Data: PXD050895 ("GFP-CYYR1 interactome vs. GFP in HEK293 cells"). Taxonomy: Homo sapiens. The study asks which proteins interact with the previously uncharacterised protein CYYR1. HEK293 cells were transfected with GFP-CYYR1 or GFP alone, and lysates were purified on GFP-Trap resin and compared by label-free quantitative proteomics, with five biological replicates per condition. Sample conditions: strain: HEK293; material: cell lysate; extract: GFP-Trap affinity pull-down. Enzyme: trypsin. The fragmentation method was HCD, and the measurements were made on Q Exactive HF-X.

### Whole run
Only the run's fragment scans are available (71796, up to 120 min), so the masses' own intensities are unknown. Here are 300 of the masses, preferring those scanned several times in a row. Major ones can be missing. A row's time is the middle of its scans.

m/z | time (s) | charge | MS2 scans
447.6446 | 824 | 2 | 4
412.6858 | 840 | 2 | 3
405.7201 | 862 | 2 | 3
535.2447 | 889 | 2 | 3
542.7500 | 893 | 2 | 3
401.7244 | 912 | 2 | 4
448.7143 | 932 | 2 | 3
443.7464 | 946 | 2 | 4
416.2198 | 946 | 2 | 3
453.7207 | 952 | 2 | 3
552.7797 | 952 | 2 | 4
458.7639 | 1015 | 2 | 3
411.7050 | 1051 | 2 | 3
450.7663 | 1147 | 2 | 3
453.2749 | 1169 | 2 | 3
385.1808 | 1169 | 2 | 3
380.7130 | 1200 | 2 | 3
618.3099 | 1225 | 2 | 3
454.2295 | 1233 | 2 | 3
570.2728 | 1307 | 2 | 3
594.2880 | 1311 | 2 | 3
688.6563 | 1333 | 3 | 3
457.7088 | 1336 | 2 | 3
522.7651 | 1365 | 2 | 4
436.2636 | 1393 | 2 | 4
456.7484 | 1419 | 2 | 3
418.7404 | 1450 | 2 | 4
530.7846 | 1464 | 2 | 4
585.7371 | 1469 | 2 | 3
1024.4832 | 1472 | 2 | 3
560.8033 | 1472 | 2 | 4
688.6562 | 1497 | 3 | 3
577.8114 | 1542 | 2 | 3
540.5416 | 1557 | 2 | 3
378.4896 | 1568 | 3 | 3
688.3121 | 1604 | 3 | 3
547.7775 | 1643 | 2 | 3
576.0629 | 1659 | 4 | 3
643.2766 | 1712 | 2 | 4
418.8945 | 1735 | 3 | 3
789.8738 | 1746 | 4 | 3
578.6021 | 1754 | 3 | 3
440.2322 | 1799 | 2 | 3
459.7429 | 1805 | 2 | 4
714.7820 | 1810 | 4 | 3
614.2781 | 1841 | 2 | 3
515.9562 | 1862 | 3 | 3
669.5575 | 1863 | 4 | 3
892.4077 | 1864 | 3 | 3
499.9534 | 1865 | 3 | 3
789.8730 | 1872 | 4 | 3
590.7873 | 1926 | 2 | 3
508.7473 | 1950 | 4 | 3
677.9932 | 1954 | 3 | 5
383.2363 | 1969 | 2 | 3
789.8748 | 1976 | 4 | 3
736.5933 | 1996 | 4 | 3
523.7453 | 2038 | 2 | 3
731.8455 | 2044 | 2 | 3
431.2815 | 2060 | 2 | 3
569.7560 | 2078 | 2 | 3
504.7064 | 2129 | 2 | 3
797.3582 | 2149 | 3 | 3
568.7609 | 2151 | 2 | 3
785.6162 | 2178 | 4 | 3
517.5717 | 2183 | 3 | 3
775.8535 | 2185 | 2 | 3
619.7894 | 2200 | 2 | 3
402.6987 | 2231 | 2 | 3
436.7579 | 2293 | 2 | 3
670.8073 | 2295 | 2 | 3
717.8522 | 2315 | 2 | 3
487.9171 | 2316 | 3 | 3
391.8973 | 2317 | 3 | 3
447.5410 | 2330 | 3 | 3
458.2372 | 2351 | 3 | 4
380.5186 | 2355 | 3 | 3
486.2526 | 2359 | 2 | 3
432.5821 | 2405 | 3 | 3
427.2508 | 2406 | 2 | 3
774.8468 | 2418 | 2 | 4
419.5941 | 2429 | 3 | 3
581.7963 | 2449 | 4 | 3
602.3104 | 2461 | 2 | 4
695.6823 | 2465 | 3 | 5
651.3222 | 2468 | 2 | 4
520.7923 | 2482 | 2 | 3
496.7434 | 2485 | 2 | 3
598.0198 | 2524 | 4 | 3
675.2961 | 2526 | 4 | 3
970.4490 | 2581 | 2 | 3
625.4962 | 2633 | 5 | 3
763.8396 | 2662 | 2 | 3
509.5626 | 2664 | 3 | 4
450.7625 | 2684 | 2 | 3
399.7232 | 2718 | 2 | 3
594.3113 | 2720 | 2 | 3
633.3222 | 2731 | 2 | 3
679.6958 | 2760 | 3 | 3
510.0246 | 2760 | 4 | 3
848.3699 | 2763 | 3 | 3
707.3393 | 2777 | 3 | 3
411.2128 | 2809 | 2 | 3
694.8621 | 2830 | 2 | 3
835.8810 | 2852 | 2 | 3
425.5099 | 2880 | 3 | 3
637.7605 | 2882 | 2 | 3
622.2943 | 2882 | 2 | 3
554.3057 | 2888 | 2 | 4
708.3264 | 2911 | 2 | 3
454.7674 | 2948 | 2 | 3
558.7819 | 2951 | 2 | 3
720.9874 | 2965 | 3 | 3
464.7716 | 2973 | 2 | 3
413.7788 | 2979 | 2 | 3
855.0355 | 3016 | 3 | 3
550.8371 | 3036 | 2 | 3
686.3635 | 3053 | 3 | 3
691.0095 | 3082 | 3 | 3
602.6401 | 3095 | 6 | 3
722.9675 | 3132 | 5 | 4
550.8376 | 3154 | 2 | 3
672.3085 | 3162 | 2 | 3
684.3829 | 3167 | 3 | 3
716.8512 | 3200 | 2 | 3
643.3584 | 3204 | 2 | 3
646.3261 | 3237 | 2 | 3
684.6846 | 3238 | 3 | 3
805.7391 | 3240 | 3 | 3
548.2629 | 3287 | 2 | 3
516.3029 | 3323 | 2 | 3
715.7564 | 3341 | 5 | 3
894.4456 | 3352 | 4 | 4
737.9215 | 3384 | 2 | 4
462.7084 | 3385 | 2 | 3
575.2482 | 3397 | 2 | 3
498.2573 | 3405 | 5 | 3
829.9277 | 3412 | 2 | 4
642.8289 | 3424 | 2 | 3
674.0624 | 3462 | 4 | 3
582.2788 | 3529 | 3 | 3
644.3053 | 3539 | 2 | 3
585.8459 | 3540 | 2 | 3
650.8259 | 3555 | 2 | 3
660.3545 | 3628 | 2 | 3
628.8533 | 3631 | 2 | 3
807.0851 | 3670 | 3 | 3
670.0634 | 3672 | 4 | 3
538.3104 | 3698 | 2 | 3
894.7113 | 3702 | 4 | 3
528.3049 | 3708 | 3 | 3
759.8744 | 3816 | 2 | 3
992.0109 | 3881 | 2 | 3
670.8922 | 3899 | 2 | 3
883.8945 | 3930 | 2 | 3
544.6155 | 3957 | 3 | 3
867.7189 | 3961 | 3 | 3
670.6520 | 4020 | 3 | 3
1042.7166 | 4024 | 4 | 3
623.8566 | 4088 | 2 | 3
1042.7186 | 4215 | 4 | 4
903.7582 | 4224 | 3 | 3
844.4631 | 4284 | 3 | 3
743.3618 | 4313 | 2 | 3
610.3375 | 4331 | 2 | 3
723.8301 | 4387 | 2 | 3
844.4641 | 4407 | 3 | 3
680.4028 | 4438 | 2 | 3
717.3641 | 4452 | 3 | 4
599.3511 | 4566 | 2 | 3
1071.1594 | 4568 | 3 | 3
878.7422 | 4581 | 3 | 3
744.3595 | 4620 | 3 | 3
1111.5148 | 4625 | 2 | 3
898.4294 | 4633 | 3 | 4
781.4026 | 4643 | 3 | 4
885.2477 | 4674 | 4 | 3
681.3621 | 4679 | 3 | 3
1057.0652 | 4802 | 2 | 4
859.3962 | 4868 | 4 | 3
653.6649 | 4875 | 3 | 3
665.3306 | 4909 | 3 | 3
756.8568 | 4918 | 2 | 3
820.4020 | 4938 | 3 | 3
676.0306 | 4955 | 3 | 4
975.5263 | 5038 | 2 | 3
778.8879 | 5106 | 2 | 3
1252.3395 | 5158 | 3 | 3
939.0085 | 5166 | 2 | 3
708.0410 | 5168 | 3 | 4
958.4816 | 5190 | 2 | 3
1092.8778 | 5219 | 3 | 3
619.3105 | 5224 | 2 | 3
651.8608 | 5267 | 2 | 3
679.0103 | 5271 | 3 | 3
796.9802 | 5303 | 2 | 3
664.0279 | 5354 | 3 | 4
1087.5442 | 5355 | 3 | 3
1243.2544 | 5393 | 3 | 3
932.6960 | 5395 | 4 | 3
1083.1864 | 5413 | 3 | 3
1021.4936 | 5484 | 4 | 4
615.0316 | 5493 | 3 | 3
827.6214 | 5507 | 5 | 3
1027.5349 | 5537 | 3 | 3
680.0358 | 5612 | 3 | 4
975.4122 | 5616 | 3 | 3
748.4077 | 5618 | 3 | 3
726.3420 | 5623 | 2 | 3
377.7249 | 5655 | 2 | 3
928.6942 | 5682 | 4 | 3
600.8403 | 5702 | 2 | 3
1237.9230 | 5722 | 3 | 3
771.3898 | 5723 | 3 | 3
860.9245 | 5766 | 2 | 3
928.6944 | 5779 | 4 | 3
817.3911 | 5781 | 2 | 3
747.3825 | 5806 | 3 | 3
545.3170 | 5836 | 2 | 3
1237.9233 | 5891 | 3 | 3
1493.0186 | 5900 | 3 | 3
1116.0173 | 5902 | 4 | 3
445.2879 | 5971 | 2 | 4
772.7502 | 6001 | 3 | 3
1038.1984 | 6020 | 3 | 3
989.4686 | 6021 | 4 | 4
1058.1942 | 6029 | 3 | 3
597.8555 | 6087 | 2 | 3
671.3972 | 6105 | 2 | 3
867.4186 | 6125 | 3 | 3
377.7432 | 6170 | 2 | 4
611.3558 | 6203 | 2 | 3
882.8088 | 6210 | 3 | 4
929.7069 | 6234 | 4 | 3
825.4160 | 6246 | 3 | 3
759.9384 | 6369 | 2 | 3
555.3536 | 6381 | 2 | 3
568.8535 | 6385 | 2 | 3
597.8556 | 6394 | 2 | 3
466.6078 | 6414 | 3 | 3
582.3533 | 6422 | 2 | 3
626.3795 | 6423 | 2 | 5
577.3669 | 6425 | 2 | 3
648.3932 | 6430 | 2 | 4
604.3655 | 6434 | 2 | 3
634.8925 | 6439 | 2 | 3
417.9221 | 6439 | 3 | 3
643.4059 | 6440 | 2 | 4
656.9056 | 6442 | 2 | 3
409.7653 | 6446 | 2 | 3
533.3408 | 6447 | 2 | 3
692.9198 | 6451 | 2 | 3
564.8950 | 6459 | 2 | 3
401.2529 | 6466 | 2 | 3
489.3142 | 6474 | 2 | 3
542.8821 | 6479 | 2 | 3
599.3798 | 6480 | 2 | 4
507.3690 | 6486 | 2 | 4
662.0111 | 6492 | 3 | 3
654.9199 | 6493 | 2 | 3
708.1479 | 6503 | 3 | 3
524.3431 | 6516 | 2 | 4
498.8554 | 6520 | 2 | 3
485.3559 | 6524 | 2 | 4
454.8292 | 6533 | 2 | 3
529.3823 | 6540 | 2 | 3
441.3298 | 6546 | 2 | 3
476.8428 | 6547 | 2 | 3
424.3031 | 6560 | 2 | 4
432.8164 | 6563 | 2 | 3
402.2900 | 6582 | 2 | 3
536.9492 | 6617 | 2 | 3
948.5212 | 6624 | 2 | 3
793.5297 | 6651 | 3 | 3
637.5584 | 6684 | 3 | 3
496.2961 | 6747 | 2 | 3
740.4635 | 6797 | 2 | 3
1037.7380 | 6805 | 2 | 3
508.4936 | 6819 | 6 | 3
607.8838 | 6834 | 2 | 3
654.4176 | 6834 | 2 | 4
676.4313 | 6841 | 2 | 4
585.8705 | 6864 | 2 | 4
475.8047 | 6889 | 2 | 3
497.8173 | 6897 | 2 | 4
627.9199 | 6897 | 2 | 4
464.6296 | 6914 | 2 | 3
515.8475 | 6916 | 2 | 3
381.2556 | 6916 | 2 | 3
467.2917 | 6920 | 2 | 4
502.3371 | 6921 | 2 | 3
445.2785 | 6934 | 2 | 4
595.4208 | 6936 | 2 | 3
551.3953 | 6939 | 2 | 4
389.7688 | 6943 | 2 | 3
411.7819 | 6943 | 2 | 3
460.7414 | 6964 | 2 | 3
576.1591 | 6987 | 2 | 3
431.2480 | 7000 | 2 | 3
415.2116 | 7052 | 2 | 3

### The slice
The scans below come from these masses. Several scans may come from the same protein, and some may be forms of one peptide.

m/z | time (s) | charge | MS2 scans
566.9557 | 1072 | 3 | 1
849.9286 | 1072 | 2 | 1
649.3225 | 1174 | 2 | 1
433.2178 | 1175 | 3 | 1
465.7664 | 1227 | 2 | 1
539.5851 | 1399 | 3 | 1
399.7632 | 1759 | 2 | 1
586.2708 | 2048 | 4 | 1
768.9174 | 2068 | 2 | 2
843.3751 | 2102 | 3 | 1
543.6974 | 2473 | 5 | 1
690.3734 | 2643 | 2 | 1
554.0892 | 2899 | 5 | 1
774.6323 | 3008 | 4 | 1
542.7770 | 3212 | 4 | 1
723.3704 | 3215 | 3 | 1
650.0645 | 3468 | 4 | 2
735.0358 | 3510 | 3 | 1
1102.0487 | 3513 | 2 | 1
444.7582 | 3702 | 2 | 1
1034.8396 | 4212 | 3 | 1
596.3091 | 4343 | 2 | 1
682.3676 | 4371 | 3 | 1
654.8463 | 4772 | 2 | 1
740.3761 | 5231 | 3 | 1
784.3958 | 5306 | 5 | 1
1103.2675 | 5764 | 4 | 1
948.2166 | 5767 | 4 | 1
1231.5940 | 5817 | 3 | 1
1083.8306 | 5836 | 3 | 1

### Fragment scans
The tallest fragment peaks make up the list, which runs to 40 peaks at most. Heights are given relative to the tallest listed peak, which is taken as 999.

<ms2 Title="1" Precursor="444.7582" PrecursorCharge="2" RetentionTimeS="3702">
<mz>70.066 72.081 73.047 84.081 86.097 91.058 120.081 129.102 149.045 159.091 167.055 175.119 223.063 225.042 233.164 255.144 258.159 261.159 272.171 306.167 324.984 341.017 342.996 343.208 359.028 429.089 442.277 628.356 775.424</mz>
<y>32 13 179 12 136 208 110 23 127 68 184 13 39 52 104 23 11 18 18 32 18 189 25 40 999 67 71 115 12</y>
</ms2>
Candidates, best first: {"LFWVAPR": 0.99}
Source protein: Mitotic checkpoint serine/threonine-protein kinase BUB1 beta (BUB1B, O60566)
Peak annotations:
| m/z | ion |
|---|---|
| 86.097 | immonium L/I |
| 628.356 | y5+ |
| 120.081 | immonium F |
| 233.164 | a2+ |
| 442.277 | y4+ |
| 159.091 | immonium W |
| 343.208 | y3+ |
| 70.066 | immonium P |
| 306.167 | y5-NH3++ |
| 255.144 | y2-NH3+ |
| 272.171 | y2+ |
| 261.159 | b2+ |
| 175.119 | y1+ |
| 72.081 | immonium V |
| 775.424 | y6+ |

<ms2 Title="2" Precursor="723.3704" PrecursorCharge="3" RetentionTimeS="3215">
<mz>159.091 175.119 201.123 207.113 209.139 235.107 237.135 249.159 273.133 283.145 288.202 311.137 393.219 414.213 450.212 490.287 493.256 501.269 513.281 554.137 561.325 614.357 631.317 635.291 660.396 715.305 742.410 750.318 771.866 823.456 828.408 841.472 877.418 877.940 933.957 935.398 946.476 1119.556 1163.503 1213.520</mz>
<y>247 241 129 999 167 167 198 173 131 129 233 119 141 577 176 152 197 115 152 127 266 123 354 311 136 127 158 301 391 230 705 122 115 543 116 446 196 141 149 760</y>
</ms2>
Candidates, best first: {"YLHVLWQQDAEPRDELR": 0.99}
Source protein: Ankyrin repeat domain-containing protein 54 (ANKRD54, Q6NXT1)
Peak annotations:
| m/z | ion |
|---|---|
| 828.408 | y13++ |
| 414.213 | b3+ |
| 877.940 | y14++ |
| 771.866 | y12++ |
| 631.317 | y15+++ |
| 159.091 | immonium W |
| 175.119 | y1+ |
| 288.202 | y2+ |
| 493.256 | y8++ |
| 946.476 | y15++ |
| 249.159 | a2+ |
| 513.281 | b4+ |
| 393.219 | y6++ |
Apparently also in the isolation window: SEKGVIQVYDLGQDGQGMSR, charge 3, m/z 723.02; its peaks: y4+ 450.212, b5+ 501.269, y6+ 635.291, b7+ 742.410, y7+ 750.318, b8+ 841.472, y9+ 935.398, y11+ 1163.503

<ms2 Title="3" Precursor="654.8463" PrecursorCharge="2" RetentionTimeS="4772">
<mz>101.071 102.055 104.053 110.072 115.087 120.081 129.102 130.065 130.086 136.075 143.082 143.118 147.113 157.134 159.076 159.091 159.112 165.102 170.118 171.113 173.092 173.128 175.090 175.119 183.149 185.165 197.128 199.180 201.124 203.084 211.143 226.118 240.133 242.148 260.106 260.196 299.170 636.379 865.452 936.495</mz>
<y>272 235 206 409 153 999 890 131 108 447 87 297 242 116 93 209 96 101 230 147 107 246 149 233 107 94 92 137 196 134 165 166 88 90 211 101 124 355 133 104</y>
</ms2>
Candidates, best first: {"VCGLATFEIDLK": 0.99}
Source protein: Density-regulated protein (DENR, O43583)
Peak annotations:
| m/z | ion |
|---|---|
| 120.081 | immonium F |
| 129.102 | y1-H2O+ |
| 147.113 | y1+ |
| 102.055 | immonium E |
| 260.106 | b3+ |
| 175.090 | a2+ |
| 203.084 | b2+ |
| 865.452 | y7+ |
| 130.086 | y1-NH3+ |
| 936.495 | y8+ |
| 260.196 | y2+ |
| 242.148 | internal-GLA |

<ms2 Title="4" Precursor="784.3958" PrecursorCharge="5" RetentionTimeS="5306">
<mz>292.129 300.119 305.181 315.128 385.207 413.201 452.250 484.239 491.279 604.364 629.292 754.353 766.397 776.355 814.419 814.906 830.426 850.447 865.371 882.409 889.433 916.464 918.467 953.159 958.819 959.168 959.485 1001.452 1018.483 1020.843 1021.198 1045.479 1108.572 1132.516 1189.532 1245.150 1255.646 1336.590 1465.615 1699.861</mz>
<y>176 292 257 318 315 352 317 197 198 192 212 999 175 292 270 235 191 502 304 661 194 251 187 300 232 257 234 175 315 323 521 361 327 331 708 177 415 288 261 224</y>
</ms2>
Candidates, best first: {"ETSLAENIWQEQPHSKGPSVPFSIFDEFLLSEKK": 0.60}
Source protein: Mitotic checkpoint serine/threonine-protein kinase BUB1 beta (BUB1B, O60566), if the peptide is right
Peak annotations:
| m/z | ion |
|---|---|
| 850.447 | y14++ |
| 1255.646 | y10+ |
| 413.201 | b4-H2O+ |
| 1108.572 | y9+ |
| 1020.843 | y26+++ |
| 315.128 | internal-AEN |
| 300.119 | b3-H2O+ |
| 958.819 | y25+++ |
| 1699.861 | y14+ |
| 491.279 | y4+ |
| 484.239 | b5-H2O+ |
| 604.364 | y5+ |
| 830.426 | y22+++ |
| 1245.150 | y22++ |
Apparently also in the isolation window: NISANEFLEFGSYQGNMFGTK, charge 3, m/z 785.36; its peaks: y3+ 305.181, y4+ 452.250, y7+ 754.353, b7+ 776.355, y8+ 882.409, b8+ 889.433, y12+ 1336.590

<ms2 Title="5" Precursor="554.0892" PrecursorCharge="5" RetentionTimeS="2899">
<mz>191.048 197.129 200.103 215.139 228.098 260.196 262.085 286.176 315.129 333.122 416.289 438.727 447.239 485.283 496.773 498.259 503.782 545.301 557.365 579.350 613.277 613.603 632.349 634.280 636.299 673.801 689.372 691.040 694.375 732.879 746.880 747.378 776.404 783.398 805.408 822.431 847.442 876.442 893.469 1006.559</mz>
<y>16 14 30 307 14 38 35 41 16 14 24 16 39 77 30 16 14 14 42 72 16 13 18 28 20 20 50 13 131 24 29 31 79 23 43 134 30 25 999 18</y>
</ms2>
Candidates, best first: {"TEHASGIGDHSQHGPGWTLLKPSLIK": 0.60}
Source protein: Rap guanine nucleotide exchange factor 6 (RAPGEF6, Q8TEU7), if the peptide is right
Peak annotations:
| m/z | ion |
|---|---|
| 557.365 | y5+ |
| 260.196 | y2+ |
| 691.040 | y19+++ |
Apparently also in the isolation window: TIAQDYGVLK, charge 2, m/z 554.31; its peaks: b2+ 215.139, b3+ 286.176, y4+ 416.289, y5+ 579.350, y6+ 694.375, y7+ 822.431, y8+ 893.469, y9+ 1006.559

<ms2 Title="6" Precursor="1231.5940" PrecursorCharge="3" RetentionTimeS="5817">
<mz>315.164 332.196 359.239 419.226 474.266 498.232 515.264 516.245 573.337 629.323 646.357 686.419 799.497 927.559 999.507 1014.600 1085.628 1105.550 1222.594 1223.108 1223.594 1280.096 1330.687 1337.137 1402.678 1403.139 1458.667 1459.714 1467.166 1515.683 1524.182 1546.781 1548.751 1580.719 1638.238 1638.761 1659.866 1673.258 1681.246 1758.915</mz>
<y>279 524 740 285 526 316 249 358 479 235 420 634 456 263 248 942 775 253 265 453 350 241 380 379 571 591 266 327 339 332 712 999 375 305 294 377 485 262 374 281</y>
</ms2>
Candidates, best first: {"AFISNLNEMNDYAGQHEVISENMASQIIVDLAR": 0.99}
Source protein: Formin-binding protein 1 (FNBP1, Q96RU3)
Peak annotations:
| m/z | ion |
|---|---|
| 1546.781 | y14+ |
| 1014.600 | y9+ |
| 1085.628 | y10+ |
| 359.239 | y3+ |
| 686.419 | y6+ |
| 1402.678 | y25++ |
| 474.266 | y4+ |
| 332.196 | b3+ |
| 1659.866 | y15+ |
| 573.337 | y5+ |
| 799.497 | y7+ |
| 646.357 | b6+ |
| 1337.137 | y24++ |
| 516.245 | b5-NH3+ |
| 1467.166 | y26++ |
| 1515.683 | y27-NH3++ |
| 419.226 | b4+ |
| 1758.915 | y16+ |
| 315.164 | internal-ISN |
| 1458.667 | y26-NH3++ |
| 1222.594 | y22++ |
| 927.559 | y8+ |
| 1105.550 | y20++ |
| 515.264 | b5-H2O+ |
| 629.323 | b6-NH3+ |

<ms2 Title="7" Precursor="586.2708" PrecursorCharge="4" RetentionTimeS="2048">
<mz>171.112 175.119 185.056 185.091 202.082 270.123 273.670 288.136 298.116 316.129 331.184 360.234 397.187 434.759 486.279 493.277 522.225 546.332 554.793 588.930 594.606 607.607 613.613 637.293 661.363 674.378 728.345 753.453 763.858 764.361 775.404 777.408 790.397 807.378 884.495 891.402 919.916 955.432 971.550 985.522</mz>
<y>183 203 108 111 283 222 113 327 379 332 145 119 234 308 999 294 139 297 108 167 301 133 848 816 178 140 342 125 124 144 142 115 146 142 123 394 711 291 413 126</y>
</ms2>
Candidates, best first: unassigned

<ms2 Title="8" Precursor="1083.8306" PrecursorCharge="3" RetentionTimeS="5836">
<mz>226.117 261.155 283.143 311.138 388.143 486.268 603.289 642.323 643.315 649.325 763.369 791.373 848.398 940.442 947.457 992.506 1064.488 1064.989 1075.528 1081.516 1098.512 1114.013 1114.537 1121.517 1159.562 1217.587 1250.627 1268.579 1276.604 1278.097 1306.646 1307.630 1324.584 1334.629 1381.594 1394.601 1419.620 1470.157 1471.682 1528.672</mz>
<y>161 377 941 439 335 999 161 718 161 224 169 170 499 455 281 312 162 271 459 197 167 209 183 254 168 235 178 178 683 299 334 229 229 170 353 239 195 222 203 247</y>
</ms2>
Candidates, best first: {"FYTGNDPLDVWDRYISWTEQNYPQGGK": 0.90}
Source protein: Mitotic checkpoint serine/threonine-protein kinase BUB1 beta (BUB1B, O60566)
Peak annotations:
| m/z | ion |
|---|---|
| 486.268 | y5+ |
| 283.143 | a2+ |
| 1276.604 | y21++ |
| 311.138 | b2+ |
| 261.155 | y3+ |
| 388.143 | internal-TGND |
| 1064.989 | b17++ |
| 1121.517 | y10+ |
| 1394.601 | y12+ |
| 649.325 | y6+ |
| 1470.157 | y25++ |
| 1114.013 | y18++ |
| 763.369 | y7+ |
| 1064.488 | y17++ |

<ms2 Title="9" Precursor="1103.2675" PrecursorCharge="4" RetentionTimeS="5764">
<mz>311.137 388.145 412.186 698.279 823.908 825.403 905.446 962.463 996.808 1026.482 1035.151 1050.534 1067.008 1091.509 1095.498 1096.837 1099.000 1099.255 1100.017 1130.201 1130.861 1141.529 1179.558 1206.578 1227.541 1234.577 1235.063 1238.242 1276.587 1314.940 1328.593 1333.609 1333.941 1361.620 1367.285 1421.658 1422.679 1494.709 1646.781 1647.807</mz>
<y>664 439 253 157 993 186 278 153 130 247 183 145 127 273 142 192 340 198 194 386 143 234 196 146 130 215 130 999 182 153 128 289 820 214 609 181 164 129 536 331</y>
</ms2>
Candidates, best first: {"FYTGNDPLDVWDRYISWTEQNYPQGGKESNMSTLLER": 0.90}
Source protein: Mitotic checkpoint serine/threonine-protein kinase BUB1 beta (BUB1B, O60566)
Peak annotations:
| m/z | ion |
|---|---|
| 1238.242 | y31+++ |
| 823.908 | y15++ |
| 1333.941 | y34+++ 13C |
| 311.137 | b2+ |
| 1367.285 | y35+++ |
| 1646.781 | y15+ |
| 388.145 | internal-TGND |
| 1099.000 | prec-NH3++++ |
| 1333.609 | y34+++ |
| 905.446 | y16++ |
| 412.186 | b3+ |
| 1026.482 | y18++ |
| 1141.529 | y20++ |
| 1234.577 | y21++ |
| 1099.255 | prec-NH3++++ 13C |
| 1179.558 | y10+ |
| 1096.837 | y27+++ |
| 1276.587 | y32+++ |
| 1421.658 | y36+++ |
| 698.279 | b6+ |
| 962.463 | y17++ |
| 1050.534 | y9+ |
| 1235.063 | b20-H2O++ |

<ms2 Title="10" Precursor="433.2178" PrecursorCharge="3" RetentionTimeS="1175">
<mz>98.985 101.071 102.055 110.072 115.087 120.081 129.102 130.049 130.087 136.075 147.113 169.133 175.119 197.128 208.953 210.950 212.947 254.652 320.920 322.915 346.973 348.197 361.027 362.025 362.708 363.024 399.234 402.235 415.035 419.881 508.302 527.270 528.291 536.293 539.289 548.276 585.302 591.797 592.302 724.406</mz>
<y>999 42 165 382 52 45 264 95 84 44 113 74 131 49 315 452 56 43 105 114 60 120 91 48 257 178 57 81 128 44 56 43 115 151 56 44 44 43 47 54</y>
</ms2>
Candidates, best first: {"[Acetyl]-SSDEKGISPAHK": 0.90}
Source protein: Oxysterol-binding protein-related protein 6 (OSBPL6, Q9BZF3)
Peak annotations:
| m/z | ion |
|---|---|
| 110.072 | immonium H |
| 129.102 | y1-H2O+ |
| 102.055 | a1+ |
| 147.113 | y1+ |
| 130.049 | b1+ |
| 130.087 | y1-NH3+ |
| 539.289 | y5+ |

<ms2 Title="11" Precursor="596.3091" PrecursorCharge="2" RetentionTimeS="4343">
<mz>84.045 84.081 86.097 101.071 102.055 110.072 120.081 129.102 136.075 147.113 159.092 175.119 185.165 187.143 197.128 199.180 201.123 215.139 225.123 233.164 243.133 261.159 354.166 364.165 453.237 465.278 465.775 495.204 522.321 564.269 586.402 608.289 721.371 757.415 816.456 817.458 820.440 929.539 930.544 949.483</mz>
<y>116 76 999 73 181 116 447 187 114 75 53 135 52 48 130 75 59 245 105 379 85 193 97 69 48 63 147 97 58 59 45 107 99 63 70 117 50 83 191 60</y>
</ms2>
Candidates, best first: {"ELEVLLMCNK": 0.99}
Source protein: Large ribosomal subunit protein eL32 (RPL32, P62910)
Peak annotations:
| m/z | ion |
|---|---|
| 86.097 | immonium L/I |
| 215.139 | a2+ |
| 261.159 | y2+ |
| 129.102 | y1-H2O+ |
| 102.055 | a1+ |
| 84.045 | immonium E-H2O |
| 608.289 | y5+ |
| 225.123 | b2-H2O+ |
| 721.371 | y6+ |
| 354.166 | b3-H2O+ |
| 495.204 | y4+ |
| 243.133 | b2+ |
| 84.081 | immonium K-NH3 |
| 147.113 | y1+ |
| 364.165 | y3+ |
| 949.483 | y8+ |
| 820.440 | y7+ |
| 453.237 | b4-H2O+ |

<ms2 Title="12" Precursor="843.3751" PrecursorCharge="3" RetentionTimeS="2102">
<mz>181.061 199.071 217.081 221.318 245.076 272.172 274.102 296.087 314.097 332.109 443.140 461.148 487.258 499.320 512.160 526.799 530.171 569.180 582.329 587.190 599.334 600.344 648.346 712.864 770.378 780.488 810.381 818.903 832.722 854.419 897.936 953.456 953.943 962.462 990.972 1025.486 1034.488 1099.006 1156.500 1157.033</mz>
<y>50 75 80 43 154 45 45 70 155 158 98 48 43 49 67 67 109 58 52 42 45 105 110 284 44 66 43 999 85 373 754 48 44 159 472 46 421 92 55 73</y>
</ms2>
Candidates, best first: {"ESDESGESAPDEGGEGARAPQSIPR": 0.99}
Source protein: Autophagy-related protein 9A (ATG9A, Q7Z3C6)
Peak annotations:
| m/z | ion |
|---|---|
| 818.903 | y16++ |
| 897.936 | y18++ |
| 990.972 | y20++ |
| 1034.488 | y21++ |
| 854.419 | y17++ |
| 712.864 | y14++ |
| 962.462 | y19++ |
| 332.109 | b3+ |
| 314.097 | b3-H2O+ |
| 245.076 | internal-DE |
| 648.346 | y13++ |
| 530.171 | b5-H2O+ |
| 600.344 | y5+ |
| 443.140 | b4-H2O+ |
| 1099.006 | y22++ |
| 217.081 | b2+ |
| 199.071 | b2-H2O+ |
| 526.799 | y10++ |
| 582.329 | y5-H2O+ |
| 953.456 | y19-H2O++ |
| 461.148 | b4+ |
| 1025.486 | y21-H2O++ |
| 274.102 | internal-ESG |
| 272.172 | y2+ |
| 770.378 | y15++ |
| 953.943 | y19-NH3++ |
| 810.381 | y16-NH3++ |
| 587.190 | b6-H2O+ |

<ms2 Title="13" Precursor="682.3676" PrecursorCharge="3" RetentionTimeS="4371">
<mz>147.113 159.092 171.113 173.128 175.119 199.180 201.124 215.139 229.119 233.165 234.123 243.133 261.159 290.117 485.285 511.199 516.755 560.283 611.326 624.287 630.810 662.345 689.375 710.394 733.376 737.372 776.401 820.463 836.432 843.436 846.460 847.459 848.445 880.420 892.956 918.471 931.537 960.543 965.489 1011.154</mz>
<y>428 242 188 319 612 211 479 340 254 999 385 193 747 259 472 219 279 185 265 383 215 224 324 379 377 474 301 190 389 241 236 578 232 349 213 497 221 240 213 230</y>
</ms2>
Candidates, best first: {"FLVHNVKELEVLLM[Oxidation]CNK": 0.98}
Source protein: Large ribosomal subunit protein eL32 (RPL32, P62910)
Peak annotations:
| m/z | ion |
|---|---|
| 233.165 | a2+ |
| 261.159 | b2+ |
| 737.372 | y6+ |
| 147.113 | y1+ |
| 836.432 | y7+ |
| 624.287 | y5+ |
| 710.394 | b6+ |
| 611.326 | b5+ |
| 843.436 | y14++ |
| 511.199 | y4+ |
| 892.956 | y15++ |
| 965.489 | y8+ |
| 560.283 | y5-CH4SO+ |

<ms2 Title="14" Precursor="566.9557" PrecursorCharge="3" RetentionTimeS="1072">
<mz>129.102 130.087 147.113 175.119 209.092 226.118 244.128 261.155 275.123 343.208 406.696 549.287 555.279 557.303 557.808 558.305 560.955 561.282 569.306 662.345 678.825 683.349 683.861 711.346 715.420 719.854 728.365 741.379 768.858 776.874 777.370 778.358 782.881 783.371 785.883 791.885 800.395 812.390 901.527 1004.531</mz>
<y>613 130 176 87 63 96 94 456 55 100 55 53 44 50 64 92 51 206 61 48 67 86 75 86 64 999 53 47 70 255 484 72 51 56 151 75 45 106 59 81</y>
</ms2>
Candidates, best first: {"VSRPENEQLRNDNK": 0.99}
Source protein: Protein LSM14 homolog A (LSM14A, Q8ND56)
Peak annotations:
| m/z | ion |
|---|---|
| 719.854 | b12++ |
| 129.102 | y1-H2O+ |
| 261.155 | y2+ |
| 776.874 | b13++ |
| 561.282 | prec-NH3+++ |
| 147.113 | y1+ |
| 130.087 | y1-NH3+ |
| 812.390 | b7+ |
| 343.208 | b3+ |
| 244.128 | y2-NH3+ |
| 683.349 | b6+ |
| 711.346 | b12-NH3++ |
| 791.885 | y13-NH3++ |
| 678.825 | y11++ |
| 569.306 | b5+ |
| 406.696 | b7++ |
| 560.955 | prec-H2O+++ |
| 662.345 | b11++ |
| 800.395 | y13++ |

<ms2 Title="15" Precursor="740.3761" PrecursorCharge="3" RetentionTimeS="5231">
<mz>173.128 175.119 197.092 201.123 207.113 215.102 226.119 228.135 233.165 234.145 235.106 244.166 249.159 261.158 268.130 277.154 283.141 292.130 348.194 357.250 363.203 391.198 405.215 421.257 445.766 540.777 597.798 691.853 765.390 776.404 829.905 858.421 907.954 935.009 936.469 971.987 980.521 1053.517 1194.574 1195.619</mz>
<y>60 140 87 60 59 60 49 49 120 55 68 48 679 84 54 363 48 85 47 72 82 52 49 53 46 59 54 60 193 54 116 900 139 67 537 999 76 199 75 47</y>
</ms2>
Candidates, best first: {"IYAGVGEFSFEEIRAEVFR": 0.99}
Source protein: Mitotic checkpoint serine/threonine-protein kinase BUB1 beta (BUB1B, O60566)
Peak annotations:
| m/z | ion |
|---|---|
| 971.987 | y17++ |
| 858.421 | y14++ |
| 249.159 | a2+ |
| 936.469 | y16++ |
| 277.154 | b2+ |
| 1053.517 | y18++ |
| 765.390 | y12++ |
| 175.119 | y1+ |
| 907.954 | y15++ |
| 829.905 | y13++ |
| 292.130 | internal-YAG |
| 235.106 | internal-YA |
| 691.853 | y11++ |
| 207.113 | internal-YA-CO |
| 421.257 | y3+ |
| 391.198 | internal-YAGV |
| 228.135 | internal-AGV |
| 405.215 | b4+ |
| 348.194 | b3+ |
| 445.766 | y7++ |

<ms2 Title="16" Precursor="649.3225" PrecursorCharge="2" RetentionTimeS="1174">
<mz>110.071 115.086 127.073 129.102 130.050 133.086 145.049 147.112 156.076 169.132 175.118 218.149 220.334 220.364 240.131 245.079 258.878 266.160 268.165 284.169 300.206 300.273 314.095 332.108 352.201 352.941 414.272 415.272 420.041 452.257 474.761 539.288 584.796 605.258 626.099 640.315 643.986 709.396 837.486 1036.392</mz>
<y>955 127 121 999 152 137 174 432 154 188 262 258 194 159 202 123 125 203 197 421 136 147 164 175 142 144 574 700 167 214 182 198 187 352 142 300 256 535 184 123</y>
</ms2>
The same neutral mass as scan 10, at another charge and at about the same time. Recurring here: scan 10's b1+, y1+ and y5+.
Candidates, best first: {"[Acetyl]-SSDEKGISPAHK": 0.99}
Source protein: Oxysterol-binding protein-related protein 6 (OSBPL6, Q9BZF3)
Peak annotations:
| m/z | ion |
|---|---|
| 129.102 | y1-H2O+ |
| 110.071 | immonium H |
| 709.396 | y7+ |
| 147.112 | y1+ |
| 284.169 | y2+ |
| 640.315 | prec-H2O++ |
| 452.257 | y4+ |
| 266.160 | y2-H2O+ |
| 539.288 | y5+ |
| 584.796 | y11++ |
| 837.486 | y8+ |
| 474.761 | y9-H2O++ |
| 332.108 | b3+ |
| 314.095 | b3-H2O+ |
| 130.050 | b1+ |

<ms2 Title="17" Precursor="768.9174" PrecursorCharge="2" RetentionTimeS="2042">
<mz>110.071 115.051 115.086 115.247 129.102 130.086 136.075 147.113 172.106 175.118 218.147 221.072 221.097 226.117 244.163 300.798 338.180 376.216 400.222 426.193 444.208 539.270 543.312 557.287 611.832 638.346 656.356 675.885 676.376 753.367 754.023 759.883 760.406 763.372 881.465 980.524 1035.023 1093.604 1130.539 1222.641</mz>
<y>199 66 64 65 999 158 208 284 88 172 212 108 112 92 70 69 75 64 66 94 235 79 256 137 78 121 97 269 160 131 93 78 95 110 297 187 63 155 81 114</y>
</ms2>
Candidates, best first: {"ADKELVKDVYSAAK": 0.99}
Source protein: Influenza virus NS1A-binding protein (IVNS1ABP, Q9Y6Y0)
Peak annotations:
| m/z | ion |
|---|---|
| 129.102 | y1-H2O+ |
| 881.465 | y8+ |
| 147.113 | y1+ |
| 675.885 | y12++ |
| 444.208 | b4+ |
| 218.147 | y2+ |
| 136.075 | immonium Y |
| 980.524 | y9+ |
| 130.086 | y1-NH3+ |
| 1093.604 | y10+ |
| 557.287 | b5+ |
| 753.367 | y7+ |
| 638.346 | y6+ |
| 1222.641 | y11+ |
| 656.356 | b6+ |
| 760.406 | prec-NH3++ |
| 426.193 | b4-H2O+ |
| 539.270 | y5+ |
| 611.832 | y11++ |
| 376.216 | y4+ |

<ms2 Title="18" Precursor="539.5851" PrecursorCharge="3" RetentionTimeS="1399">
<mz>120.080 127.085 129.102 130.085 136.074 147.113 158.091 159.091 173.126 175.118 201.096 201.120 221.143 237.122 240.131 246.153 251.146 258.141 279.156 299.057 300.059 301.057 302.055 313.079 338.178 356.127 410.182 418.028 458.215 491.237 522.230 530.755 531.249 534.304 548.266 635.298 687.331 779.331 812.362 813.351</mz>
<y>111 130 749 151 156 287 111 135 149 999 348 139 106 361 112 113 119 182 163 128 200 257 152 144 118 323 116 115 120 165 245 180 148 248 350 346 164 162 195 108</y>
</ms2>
Candidates, best first: {"LSLHEEEGSSGSEQK": 0.90}
Source protein: Ankyrin-3 (ANK3, Q12955)
Peak annotations:
| m/z | ion |
|---|---|
| 129.102 | y1-H2O+ |
| 237.122 | y4-H2O++ |
| 548.266 | y5+ |
| 635.298 | y6+ |
| 147.113 | y1+ |
| 258.141 | y2-NH3+ |
| 491.237 | y4+ |
| 130.085 | y1-NH3+ |
| 173.126 | a2+ |
| 531.249 | y5-NH3+ |
| 201.120 | b2+ |
| 338.178 | internal-SLH |

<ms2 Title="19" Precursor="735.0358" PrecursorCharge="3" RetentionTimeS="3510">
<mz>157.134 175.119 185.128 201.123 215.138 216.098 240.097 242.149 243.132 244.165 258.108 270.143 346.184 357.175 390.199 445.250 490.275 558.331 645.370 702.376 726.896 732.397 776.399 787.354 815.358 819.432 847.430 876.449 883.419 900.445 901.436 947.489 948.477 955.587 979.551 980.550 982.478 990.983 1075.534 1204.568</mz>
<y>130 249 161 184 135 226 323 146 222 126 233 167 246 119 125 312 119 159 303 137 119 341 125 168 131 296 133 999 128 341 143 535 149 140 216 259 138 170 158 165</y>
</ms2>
Candidates, best first: {"SSLQQENLVEQAGSSSLVNGR": 0.99}
Source protein: MICAL-like protein 1 (MICALL1, Q8N3F8)
Peak annotations:
| m/z | ion |
|---|---|
| 876.449 | y9+ |
| 947.489 | y10+ |
| 732.397 | y7+ |
| 900.445 | b8+ |
| 240.097 | internal-QE-H2O |
| 445.250 | y4+ |
| 645.370 | y6+ |
| 819.432 | y8+ |
| 175.119 | y1+ |
| 346.184 | y3+ |
| 258.108 | internal-QE |
| 216.098 | internal-AGS |
| 201.123 | internal-SL |
| 787.354 | b7+ |
| 270.143 | b3-H2O+ |
| 1204.568 | y12+ |
| 558.331 | y5+ |
| 1075.534 | y11+ |
| 242.149 | internal-LQ |
| 982.478 | b9-NH3+ |
| 883.419 | b8-NH3+ |
| 357.175 | internal-ENL |

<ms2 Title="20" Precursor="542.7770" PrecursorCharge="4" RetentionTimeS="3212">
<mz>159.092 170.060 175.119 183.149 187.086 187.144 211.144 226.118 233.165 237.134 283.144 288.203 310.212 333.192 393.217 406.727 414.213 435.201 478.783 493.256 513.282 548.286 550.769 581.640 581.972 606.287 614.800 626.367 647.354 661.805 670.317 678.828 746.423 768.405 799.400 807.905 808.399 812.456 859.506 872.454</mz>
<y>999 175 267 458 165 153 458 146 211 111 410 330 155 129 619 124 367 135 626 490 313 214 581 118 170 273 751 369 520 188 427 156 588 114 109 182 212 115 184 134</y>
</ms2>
The same neutral mass as scan 2, at another charge and at about the same time. Shared peaks include scan 2's b3+, b4+, y1+, y2+, y6++ and y8++.
Candidates, best first: {"YLHVLWQQDAEPRDELR": 0.99}
Source protein: Ankyrin repeat domain-containing protein 54 (ANKRD54, Q6NXT1)
Peak annotations:
| m/z | ion |
|---|---|
| 159.092 | immonium W |
| 614.800 | y10++ |
| 393.217 | y6++ |
| 550.769 | y9++ |
| 493.256 | y8++ |
| 670.317 | y11-NH3++ |
| 626.367 | b5+ |
| 414.213 | b3+ |
| 288.203 | y2+ |
| 513.282 | b4+ |
| 606.287 | y10-NH3++ |
| 175.119 | y1+ |
| 678.828 | y11++ |
| 406.727 | b6++ |
| 768.405 | y6-NH3+ |
| 237.134 | internal-HV |
Apparently also in the isolation window: GAPLVVICQGK, charge 2, m/z 542.81; its peaks: b3+ 226.118, y4+ 435.201, y5+ 548.286, y6+ 647.354, y7+ 746.423, y8+ 859.506

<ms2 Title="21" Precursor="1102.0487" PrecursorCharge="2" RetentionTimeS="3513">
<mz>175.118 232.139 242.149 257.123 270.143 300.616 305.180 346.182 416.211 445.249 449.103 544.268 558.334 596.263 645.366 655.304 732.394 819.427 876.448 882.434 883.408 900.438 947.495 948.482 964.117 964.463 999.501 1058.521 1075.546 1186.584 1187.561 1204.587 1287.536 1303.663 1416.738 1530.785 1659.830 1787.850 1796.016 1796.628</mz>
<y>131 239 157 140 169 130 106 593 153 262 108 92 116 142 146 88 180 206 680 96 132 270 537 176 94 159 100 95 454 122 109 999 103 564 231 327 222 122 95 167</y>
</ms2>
Same neutral mass as scan 19, at another charge and at about the same time. The peaks in common include scan 19's y5+, y6+, y7+, y8+, y9+, y10+, y11+ and y12+.
Candidates, best first: {"SSLQQENLVEQAGSSSLVNGR": 0.99}
Source protein: MICAL-like protein 1 (MICALL1, Q8N3F8)
Peak annotations:
| m/z | ion |
|---|---|
| 1204.587 | y12+ |
| 876.448 | y9+ |
| 346.182 | y3+ |
| 1303.663 | y13+ |
| 947.495 | y10+ |
| 1075.546 | y11+ |
| 1530.785 | y15+ |
| 900.438 | b8+ |
| 445.249 | y4+ |
| 232.139 | y2+ |
| 1416.738 | y14+ |
| 1659.830 | y16+ |
| 819.427 | y8+ |
| 732.394 | y7+ |
| 270.143 | b3-H2O+ |
| 242.149 | internal-LQ |
| 416.211 | b4+ |
| 645.366 | y6+ |
| 257.123 | internal-QQ |
| 883.408 | b8-NH3+ |
| 175.118 | y1+ |
| 1186.584 | y12-H2O+ |
| 558.334 | y5+ |
| 1187.561 | y12-NH3+ |
| 999.501 | b9+ |
| 882.434 | b8-H2O+ |
| 1058.521 | y20++ |
| 544.268 | b5+ |
| 655.304 | b6-H2O+ |

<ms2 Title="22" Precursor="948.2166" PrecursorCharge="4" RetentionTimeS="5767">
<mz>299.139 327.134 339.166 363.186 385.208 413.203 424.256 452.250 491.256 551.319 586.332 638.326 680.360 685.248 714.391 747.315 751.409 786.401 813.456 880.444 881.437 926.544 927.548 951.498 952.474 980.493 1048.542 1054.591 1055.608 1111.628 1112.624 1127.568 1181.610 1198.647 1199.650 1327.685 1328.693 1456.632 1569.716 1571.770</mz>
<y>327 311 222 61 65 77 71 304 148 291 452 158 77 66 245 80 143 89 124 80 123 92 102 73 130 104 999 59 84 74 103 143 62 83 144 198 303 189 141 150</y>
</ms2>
Candidates, best first: {"ETSLAENIWQEQPHSKGPSVPFSIFDEFLLSEK": 0.60}
Source protein: Mitotic checkpoint serine/threonine-protein kinase BUB1 beta (BUB1B, O60566), if the peptide is right
Peak annotations:
| m/z | ion |
|---|---|
| 1328.693 | y11+ 13C |
| 1327.685 | y11+ |
| 1571.770 | y13+ |
| 1127.568 | y9+ |
| 980.493 | y8+ |
| 786.401 | y13++ |
| 413.203 | b4-H2O+ |
| 363.186 | y3+ |

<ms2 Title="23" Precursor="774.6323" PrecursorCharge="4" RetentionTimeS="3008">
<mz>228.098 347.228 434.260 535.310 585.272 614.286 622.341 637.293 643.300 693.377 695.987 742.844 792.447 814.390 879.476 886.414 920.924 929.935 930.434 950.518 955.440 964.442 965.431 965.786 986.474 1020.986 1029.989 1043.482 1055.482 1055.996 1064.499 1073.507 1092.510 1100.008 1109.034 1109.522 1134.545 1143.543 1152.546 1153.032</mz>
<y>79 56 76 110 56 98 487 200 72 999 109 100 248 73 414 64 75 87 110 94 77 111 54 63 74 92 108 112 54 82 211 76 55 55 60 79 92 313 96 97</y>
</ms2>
Candidates, best first: {"LSPIIEDSREATHSSGFSGSSASVASTSSIK": 0.90}
Source protein: Mitotic checkpoint serine/threonine-protein kinase BUB1 beta (BUB1B, O60566)
Peak annotations:
| m/z | ion |
|---|---|
| 693.377 | y7+ |
| 622.341 | y6+ |
| 879.476 | y9+ |
| 1143.543 | b23-H2O++ |
| 792.447 | y8+ |
| 1064.499 | b21-H2O++ |
| 535.310 | y5+ |
| 1029.989 | b20++ |
| 1152.546 | b23++ |
| 950.518 | y10+ |
| 1020.986 | b20-H2O++ |
| 1073.507 | b21++ |
| 434.260 | y4+ |
| 986.474 | b19++ |
| 1109.034 | b22++ |
| 347.228 | y3+ |
| 1100.008 | b22-H2O++ |

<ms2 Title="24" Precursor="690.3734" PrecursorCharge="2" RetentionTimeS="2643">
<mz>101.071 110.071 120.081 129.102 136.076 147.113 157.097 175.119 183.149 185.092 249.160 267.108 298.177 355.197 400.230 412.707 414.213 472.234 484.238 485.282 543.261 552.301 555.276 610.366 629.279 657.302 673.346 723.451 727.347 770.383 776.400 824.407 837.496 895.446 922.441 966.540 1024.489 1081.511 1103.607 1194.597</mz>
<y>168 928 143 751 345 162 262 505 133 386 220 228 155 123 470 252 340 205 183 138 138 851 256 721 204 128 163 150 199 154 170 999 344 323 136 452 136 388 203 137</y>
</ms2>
Candidates, best first: {"YLHENLPIPQR": 0.99}
Source protein: Delta-1-pyrroline-5-carboxylate synthase (ALDH18A1, P54886)
Peak annotations:
| m/z | ion |
|---|---|
| 110.071 | immonium H |
| 552.301 | y9++ |
| 610.366 | y5+ |
| 175.119 | y1+ |
| 400.230 | y3+ |
| 966.540 | y8+ |
| 136.076 | immonium Y |
| 837.496 | y7+ |
| 414.213 | b3+ |
| 267.108 | internal-HE |
| 249.160 | a2+ |
| 101.071 | immonium Q |
| 770.383 | b6+ |
| 723.451 | y6+ |
| 543.261 | b4+ |
| 657.302 | b5+ |

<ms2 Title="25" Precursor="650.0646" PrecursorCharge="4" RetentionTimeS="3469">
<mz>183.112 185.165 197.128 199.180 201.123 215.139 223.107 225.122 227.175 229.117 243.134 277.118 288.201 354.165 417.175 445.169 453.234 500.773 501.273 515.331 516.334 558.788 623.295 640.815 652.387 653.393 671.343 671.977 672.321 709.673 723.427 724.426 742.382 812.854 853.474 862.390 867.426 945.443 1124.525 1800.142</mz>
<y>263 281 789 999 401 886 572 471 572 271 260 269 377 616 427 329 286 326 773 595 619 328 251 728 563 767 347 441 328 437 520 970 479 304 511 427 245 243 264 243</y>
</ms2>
Candidates, best first: {"ELEVLLM[Oxidation]CNKSYCAEIAHNVSSK": 0.60}
Source protein: Large ribosomal subunit protein eL32 (RPL32, P62910), if the peptide is right
Peak annotations:
| m/z | ion |
|---|---|
| 215.139 | a2+ |
| 354.165 | b3-H2O+ |
| 742.382 | y7+ |
| 225.122 | b2-H2O+ |
| 671.977 | y18+++ |
| 709.673 | y19+++ |
| 671.343 | y6+ |
| 453.234 | b4-H2O+ |
| 243.134 | b2+ |

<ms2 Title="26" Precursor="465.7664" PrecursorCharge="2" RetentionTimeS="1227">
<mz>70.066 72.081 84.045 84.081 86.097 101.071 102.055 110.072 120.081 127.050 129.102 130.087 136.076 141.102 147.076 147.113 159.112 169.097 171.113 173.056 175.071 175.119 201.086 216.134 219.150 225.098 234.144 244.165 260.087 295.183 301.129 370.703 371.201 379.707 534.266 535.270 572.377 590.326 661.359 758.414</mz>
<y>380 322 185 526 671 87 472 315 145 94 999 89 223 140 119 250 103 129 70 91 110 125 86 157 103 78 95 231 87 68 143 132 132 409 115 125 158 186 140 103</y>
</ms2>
Candidates, best first: {"GDSVSKLPK": 0.98}
Source protein: RNA-binding protein FXR2 (FXR2, P51116)
Peak annotations:
| m/z | ion |
|---|---|
| 129.102 | y1-H2O+ |
| 86.097 | immonium L/I |
| 84.081 | immonium K-NH3 |
| 70.066 | immonium P |
| 72.081 | immonium V |
| 147.113 | y1+ |
| 244.165 | y2+ |
| 572.377 | y5+ |
| 173.056 | b2+ |
| 130.087 | y1-NH3+ |
| 260.087 | b3+ |

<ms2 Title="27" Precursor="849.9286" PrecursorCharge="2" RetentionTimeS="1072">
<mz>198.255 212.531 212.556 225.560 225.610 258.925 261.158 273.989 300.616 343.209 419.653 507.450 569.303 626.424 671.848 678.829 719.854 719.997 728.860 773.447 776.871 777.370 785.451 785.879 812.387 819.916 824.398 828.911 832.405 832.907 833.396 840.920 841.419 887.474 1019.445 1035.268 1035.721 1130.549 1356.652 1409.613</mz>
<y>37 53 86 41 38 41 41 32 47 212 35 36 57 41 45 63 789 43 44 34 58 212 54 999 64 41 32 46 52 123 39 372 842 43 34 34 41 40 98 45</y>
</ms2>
The same neutral mass as scan 14, at another charge and at about the same time. Shared peaks include scan 14's b3+, b5+, b7+, b12++, b13++, y2+ and y11++.
Candidates, best first: {"VSRPENEQLRNDNK": 0.90}
Source protein: Protein LSM14 homolog A (LSM14A, Q8ND56)
Peak annotations:
| m/z | ion |
|---|---|
| 841.419 | prec-NH3++ |
| 719.854 | b12++ |
| 840.920 | prec-H2O++ |
| 343.209 | b3+ |
| 1356.652 | y11+ |
| 812.387 | b7+ |
| 678.829 | y11++ |
| 776.871 | b13++ |
| 569.303 | b5+ |
| 887.474 | y7+ |
| 261.158 | y2+ |
| 1130.549 | y9+ |

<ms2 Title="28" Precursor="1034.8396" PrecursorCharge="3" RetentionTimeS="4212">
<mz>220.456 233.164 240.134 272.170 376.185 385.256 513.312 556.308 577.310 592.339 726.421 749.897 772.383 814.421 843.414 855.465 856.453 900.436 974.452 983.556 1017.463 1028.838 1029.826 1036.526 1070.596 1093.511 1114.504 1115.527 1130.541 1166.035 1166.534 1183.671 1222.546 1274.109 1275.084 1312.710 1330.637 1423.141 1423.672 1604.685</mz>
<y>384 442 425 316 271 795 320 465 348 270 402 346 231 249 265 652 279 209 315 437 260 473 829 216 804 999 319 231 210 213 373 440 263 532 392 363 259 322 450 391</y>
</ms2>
Candidates, best first: {"KEGGALSEAMSLEGDEWELSKENVQPLR": 0.99}
Source protein: Mitotic checkpoint serine/threonine-protein kinase BUB1 beta (BUB1B, O60566)
Peak annotations:
| m/z | ion |
|---|---|
| 1070.596 | y9+ |
| 385.256 | y3+ |
| 855.465 | y7+ |
| 1274.109 | y22++ |
| 1028.838 | prec-H2O+++ |
| 556.308 | b6+ |
| 1183.671 | y10+ |
| 983.556 | y8+ |
| 240.134 | b2-H2O+ |
| 726.421 | y6+ |
| 1604.685 | b16+ |
| 1312.710 | y11+ |
| 749.897 | y12++ |
| 513.312 | y4+ |
| 974.452 | b10+ |
| 592.339 | y10++ |
| 843.414 | b9+ |
| 1330.637 | y23++ |
| 814.421 | y13++ |
| 772.383 | b8+ |
| 1115.527 | b21-H2O++ |
| 1130.541 | y19++ |
| 900.436 | y15++ |

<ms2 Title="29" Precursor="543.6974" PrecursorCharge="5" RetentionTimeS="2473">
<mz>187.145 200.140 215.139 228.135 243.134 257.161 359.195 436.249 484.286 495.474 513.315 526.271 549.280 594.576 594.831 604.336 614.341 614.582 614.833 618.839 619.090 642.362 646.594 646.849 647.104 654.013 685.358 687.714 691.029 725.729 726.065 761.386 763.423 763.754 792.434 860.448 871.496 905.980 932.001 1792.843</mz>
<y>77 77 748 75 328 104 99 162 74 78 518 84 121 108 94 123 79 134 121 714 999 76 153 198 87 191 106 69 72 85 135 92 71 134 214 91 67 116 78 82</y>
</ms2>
Candidates, best first: {"IEPSINHILSTRKPGKEEGDPLQR": 0.90}
Source protein: Mitotic checkpoint serine/threonine-protein kinase BUB1 beta (BUB1B, O60566)
Peak annotations:
| m/z | ion |
|---|---|
| 215.139 | a2+ |
| 513.315 | y4+ |
| 243.134 | b2+ |
| 792.434 | y21+++ |
| 726.065 | y19+++ 13C |
| 763.754 | y20+++ 13C |
| 604.336 | y16+++ |
| 549.280 | internal-PSINH |
| 685.358 | y6+ |
| 257.161 | y4++ |
| 725.729 | y19+++ |
| 763.423 | y20+++ |
| 687.714 | y18+++ |

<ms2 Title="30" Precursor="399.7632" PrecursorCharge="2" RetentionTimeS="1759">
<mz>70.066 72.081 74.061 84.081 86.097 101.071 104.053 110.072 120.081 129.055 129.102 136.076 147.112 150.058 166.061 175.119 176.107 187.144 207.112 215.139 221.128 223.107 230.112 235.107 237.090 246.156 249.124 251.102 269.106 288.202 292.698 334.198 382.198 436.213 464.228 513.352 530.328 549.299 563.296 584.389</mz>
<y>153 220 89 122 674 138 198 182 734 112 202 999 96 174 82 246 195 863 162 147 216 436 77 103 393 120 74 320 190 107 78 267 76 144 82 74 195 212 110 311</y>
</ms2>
Candidates, best first: not identified

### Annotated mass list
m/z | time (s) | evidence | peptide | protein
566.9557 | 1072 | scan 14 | VSRPENEQLRNDNK | LSM14A
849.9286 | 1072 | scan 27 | VSRPENEQLRNDNK | LSM14A
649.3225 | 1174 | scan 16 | [Acetyl]-SSDEKGISPAHK | OSBPL6
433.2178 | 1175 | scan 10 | [Acetyl]-SSDEKGISPAHK | OSBPL6
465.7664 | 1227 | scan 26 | GDSVSKLPK | FXR2
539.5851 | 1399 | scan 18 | LSLHEEEGSSGSEQK | ANK3
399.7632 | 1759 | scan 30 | unknown | -
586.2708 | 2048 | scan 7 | unknown | -
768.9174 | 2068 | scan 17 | ADKELVKDVYSAAK | IVNS1ABP
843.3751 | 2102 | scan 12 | ESDESGESAPDEGGEGARAPQSIPR | ATG9A
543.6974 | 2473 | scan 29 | IEPSINHILSTRKPGKEEGDPLQR | BUB1B
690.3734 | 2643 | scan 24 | YLHENLPIPQR | ALDH18A1
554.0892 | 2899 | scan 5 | TEHASGIGDHSQHGPGWTLLKPSLIK (uncertain) | RAPGEF6, if the peptide is right
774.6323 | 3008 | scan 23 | LSPIIEDSREATHSSGFSGSSASVASTSSIK | BUB1B
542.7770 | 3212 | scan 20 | YLHVLWQQDAEPRDELR | ANKRD54
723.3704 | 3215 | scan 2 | YLHVLWQQDAEPRDELR | ANKRD54
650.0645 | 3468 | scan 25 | ELEVLLM[Oxidation]CNKSYCAEIAHNVSSK (uncertain) | RPL32, if the peptide is right
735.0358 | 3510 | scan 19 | SSLQQENLVEQAGSSSLVNGR | MICALL1
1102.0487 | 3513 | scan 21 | SSLQQENLVEQAGSSSLVNGR | MICALL1
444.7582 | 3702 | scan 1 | LFWVAPR | BUB1B
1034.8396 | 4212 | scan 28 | KEGGALSEAMSLEGDEWELSKENVQPLR | BUB1B
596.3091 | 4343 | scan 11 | ELEVLLMCNK | RPL32
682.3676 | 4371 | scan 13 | FLVHNVKELEVLLM[Oxidation]CNK | RPL32
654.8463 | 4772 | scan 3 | VCGLATFEIDLK | DENR
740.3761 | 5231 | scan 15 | IYAGVGEFSFEEIRAEVFR | BUB1B
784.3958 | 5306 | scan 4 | ETSLAENIWQEQPHSKGPSVPFSIFDEFLLSEKK (uncertain) | BUB1B, if the peptide is right
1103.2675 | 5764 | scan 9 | FYTGNDPLDVWDRYISWTEQNYPQGGKESNMSTLLER | BUB1B
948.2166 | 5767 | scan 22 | ETSLAENIWQEQPHSKGPSVPFSIFDEFLLSEK (uncertain) | BUB1B, if the peptide is right
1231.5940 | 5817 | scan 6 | AFISNLNEMNDYAGQHEVISENMASQIIVDLAR | FNBP1
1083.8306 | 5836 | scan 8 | FYTGNDPLDVWDRYISWTEQNYPQGGK | BUB1B

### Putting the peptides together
- Scans 1, 8, 9, 15, 23, 28 and 29: 7 peptides of Mitotic checkpoint serine/threonine-protein kinase BUB1 beta (BUB1B, O60566). These scans cover residues 6-33, 68-104, 358-381, 403-421, 669-699 and 780-786 of its 1050 residues. Scans 4 and 22 may belong here too.
- Scans 11 and 13: 2 peptides of Large ribosomal subunit protein eL32 (RPL32, P62910). These scans cover residues 77-93 of its 135 residues. Scan 25 may belong here too.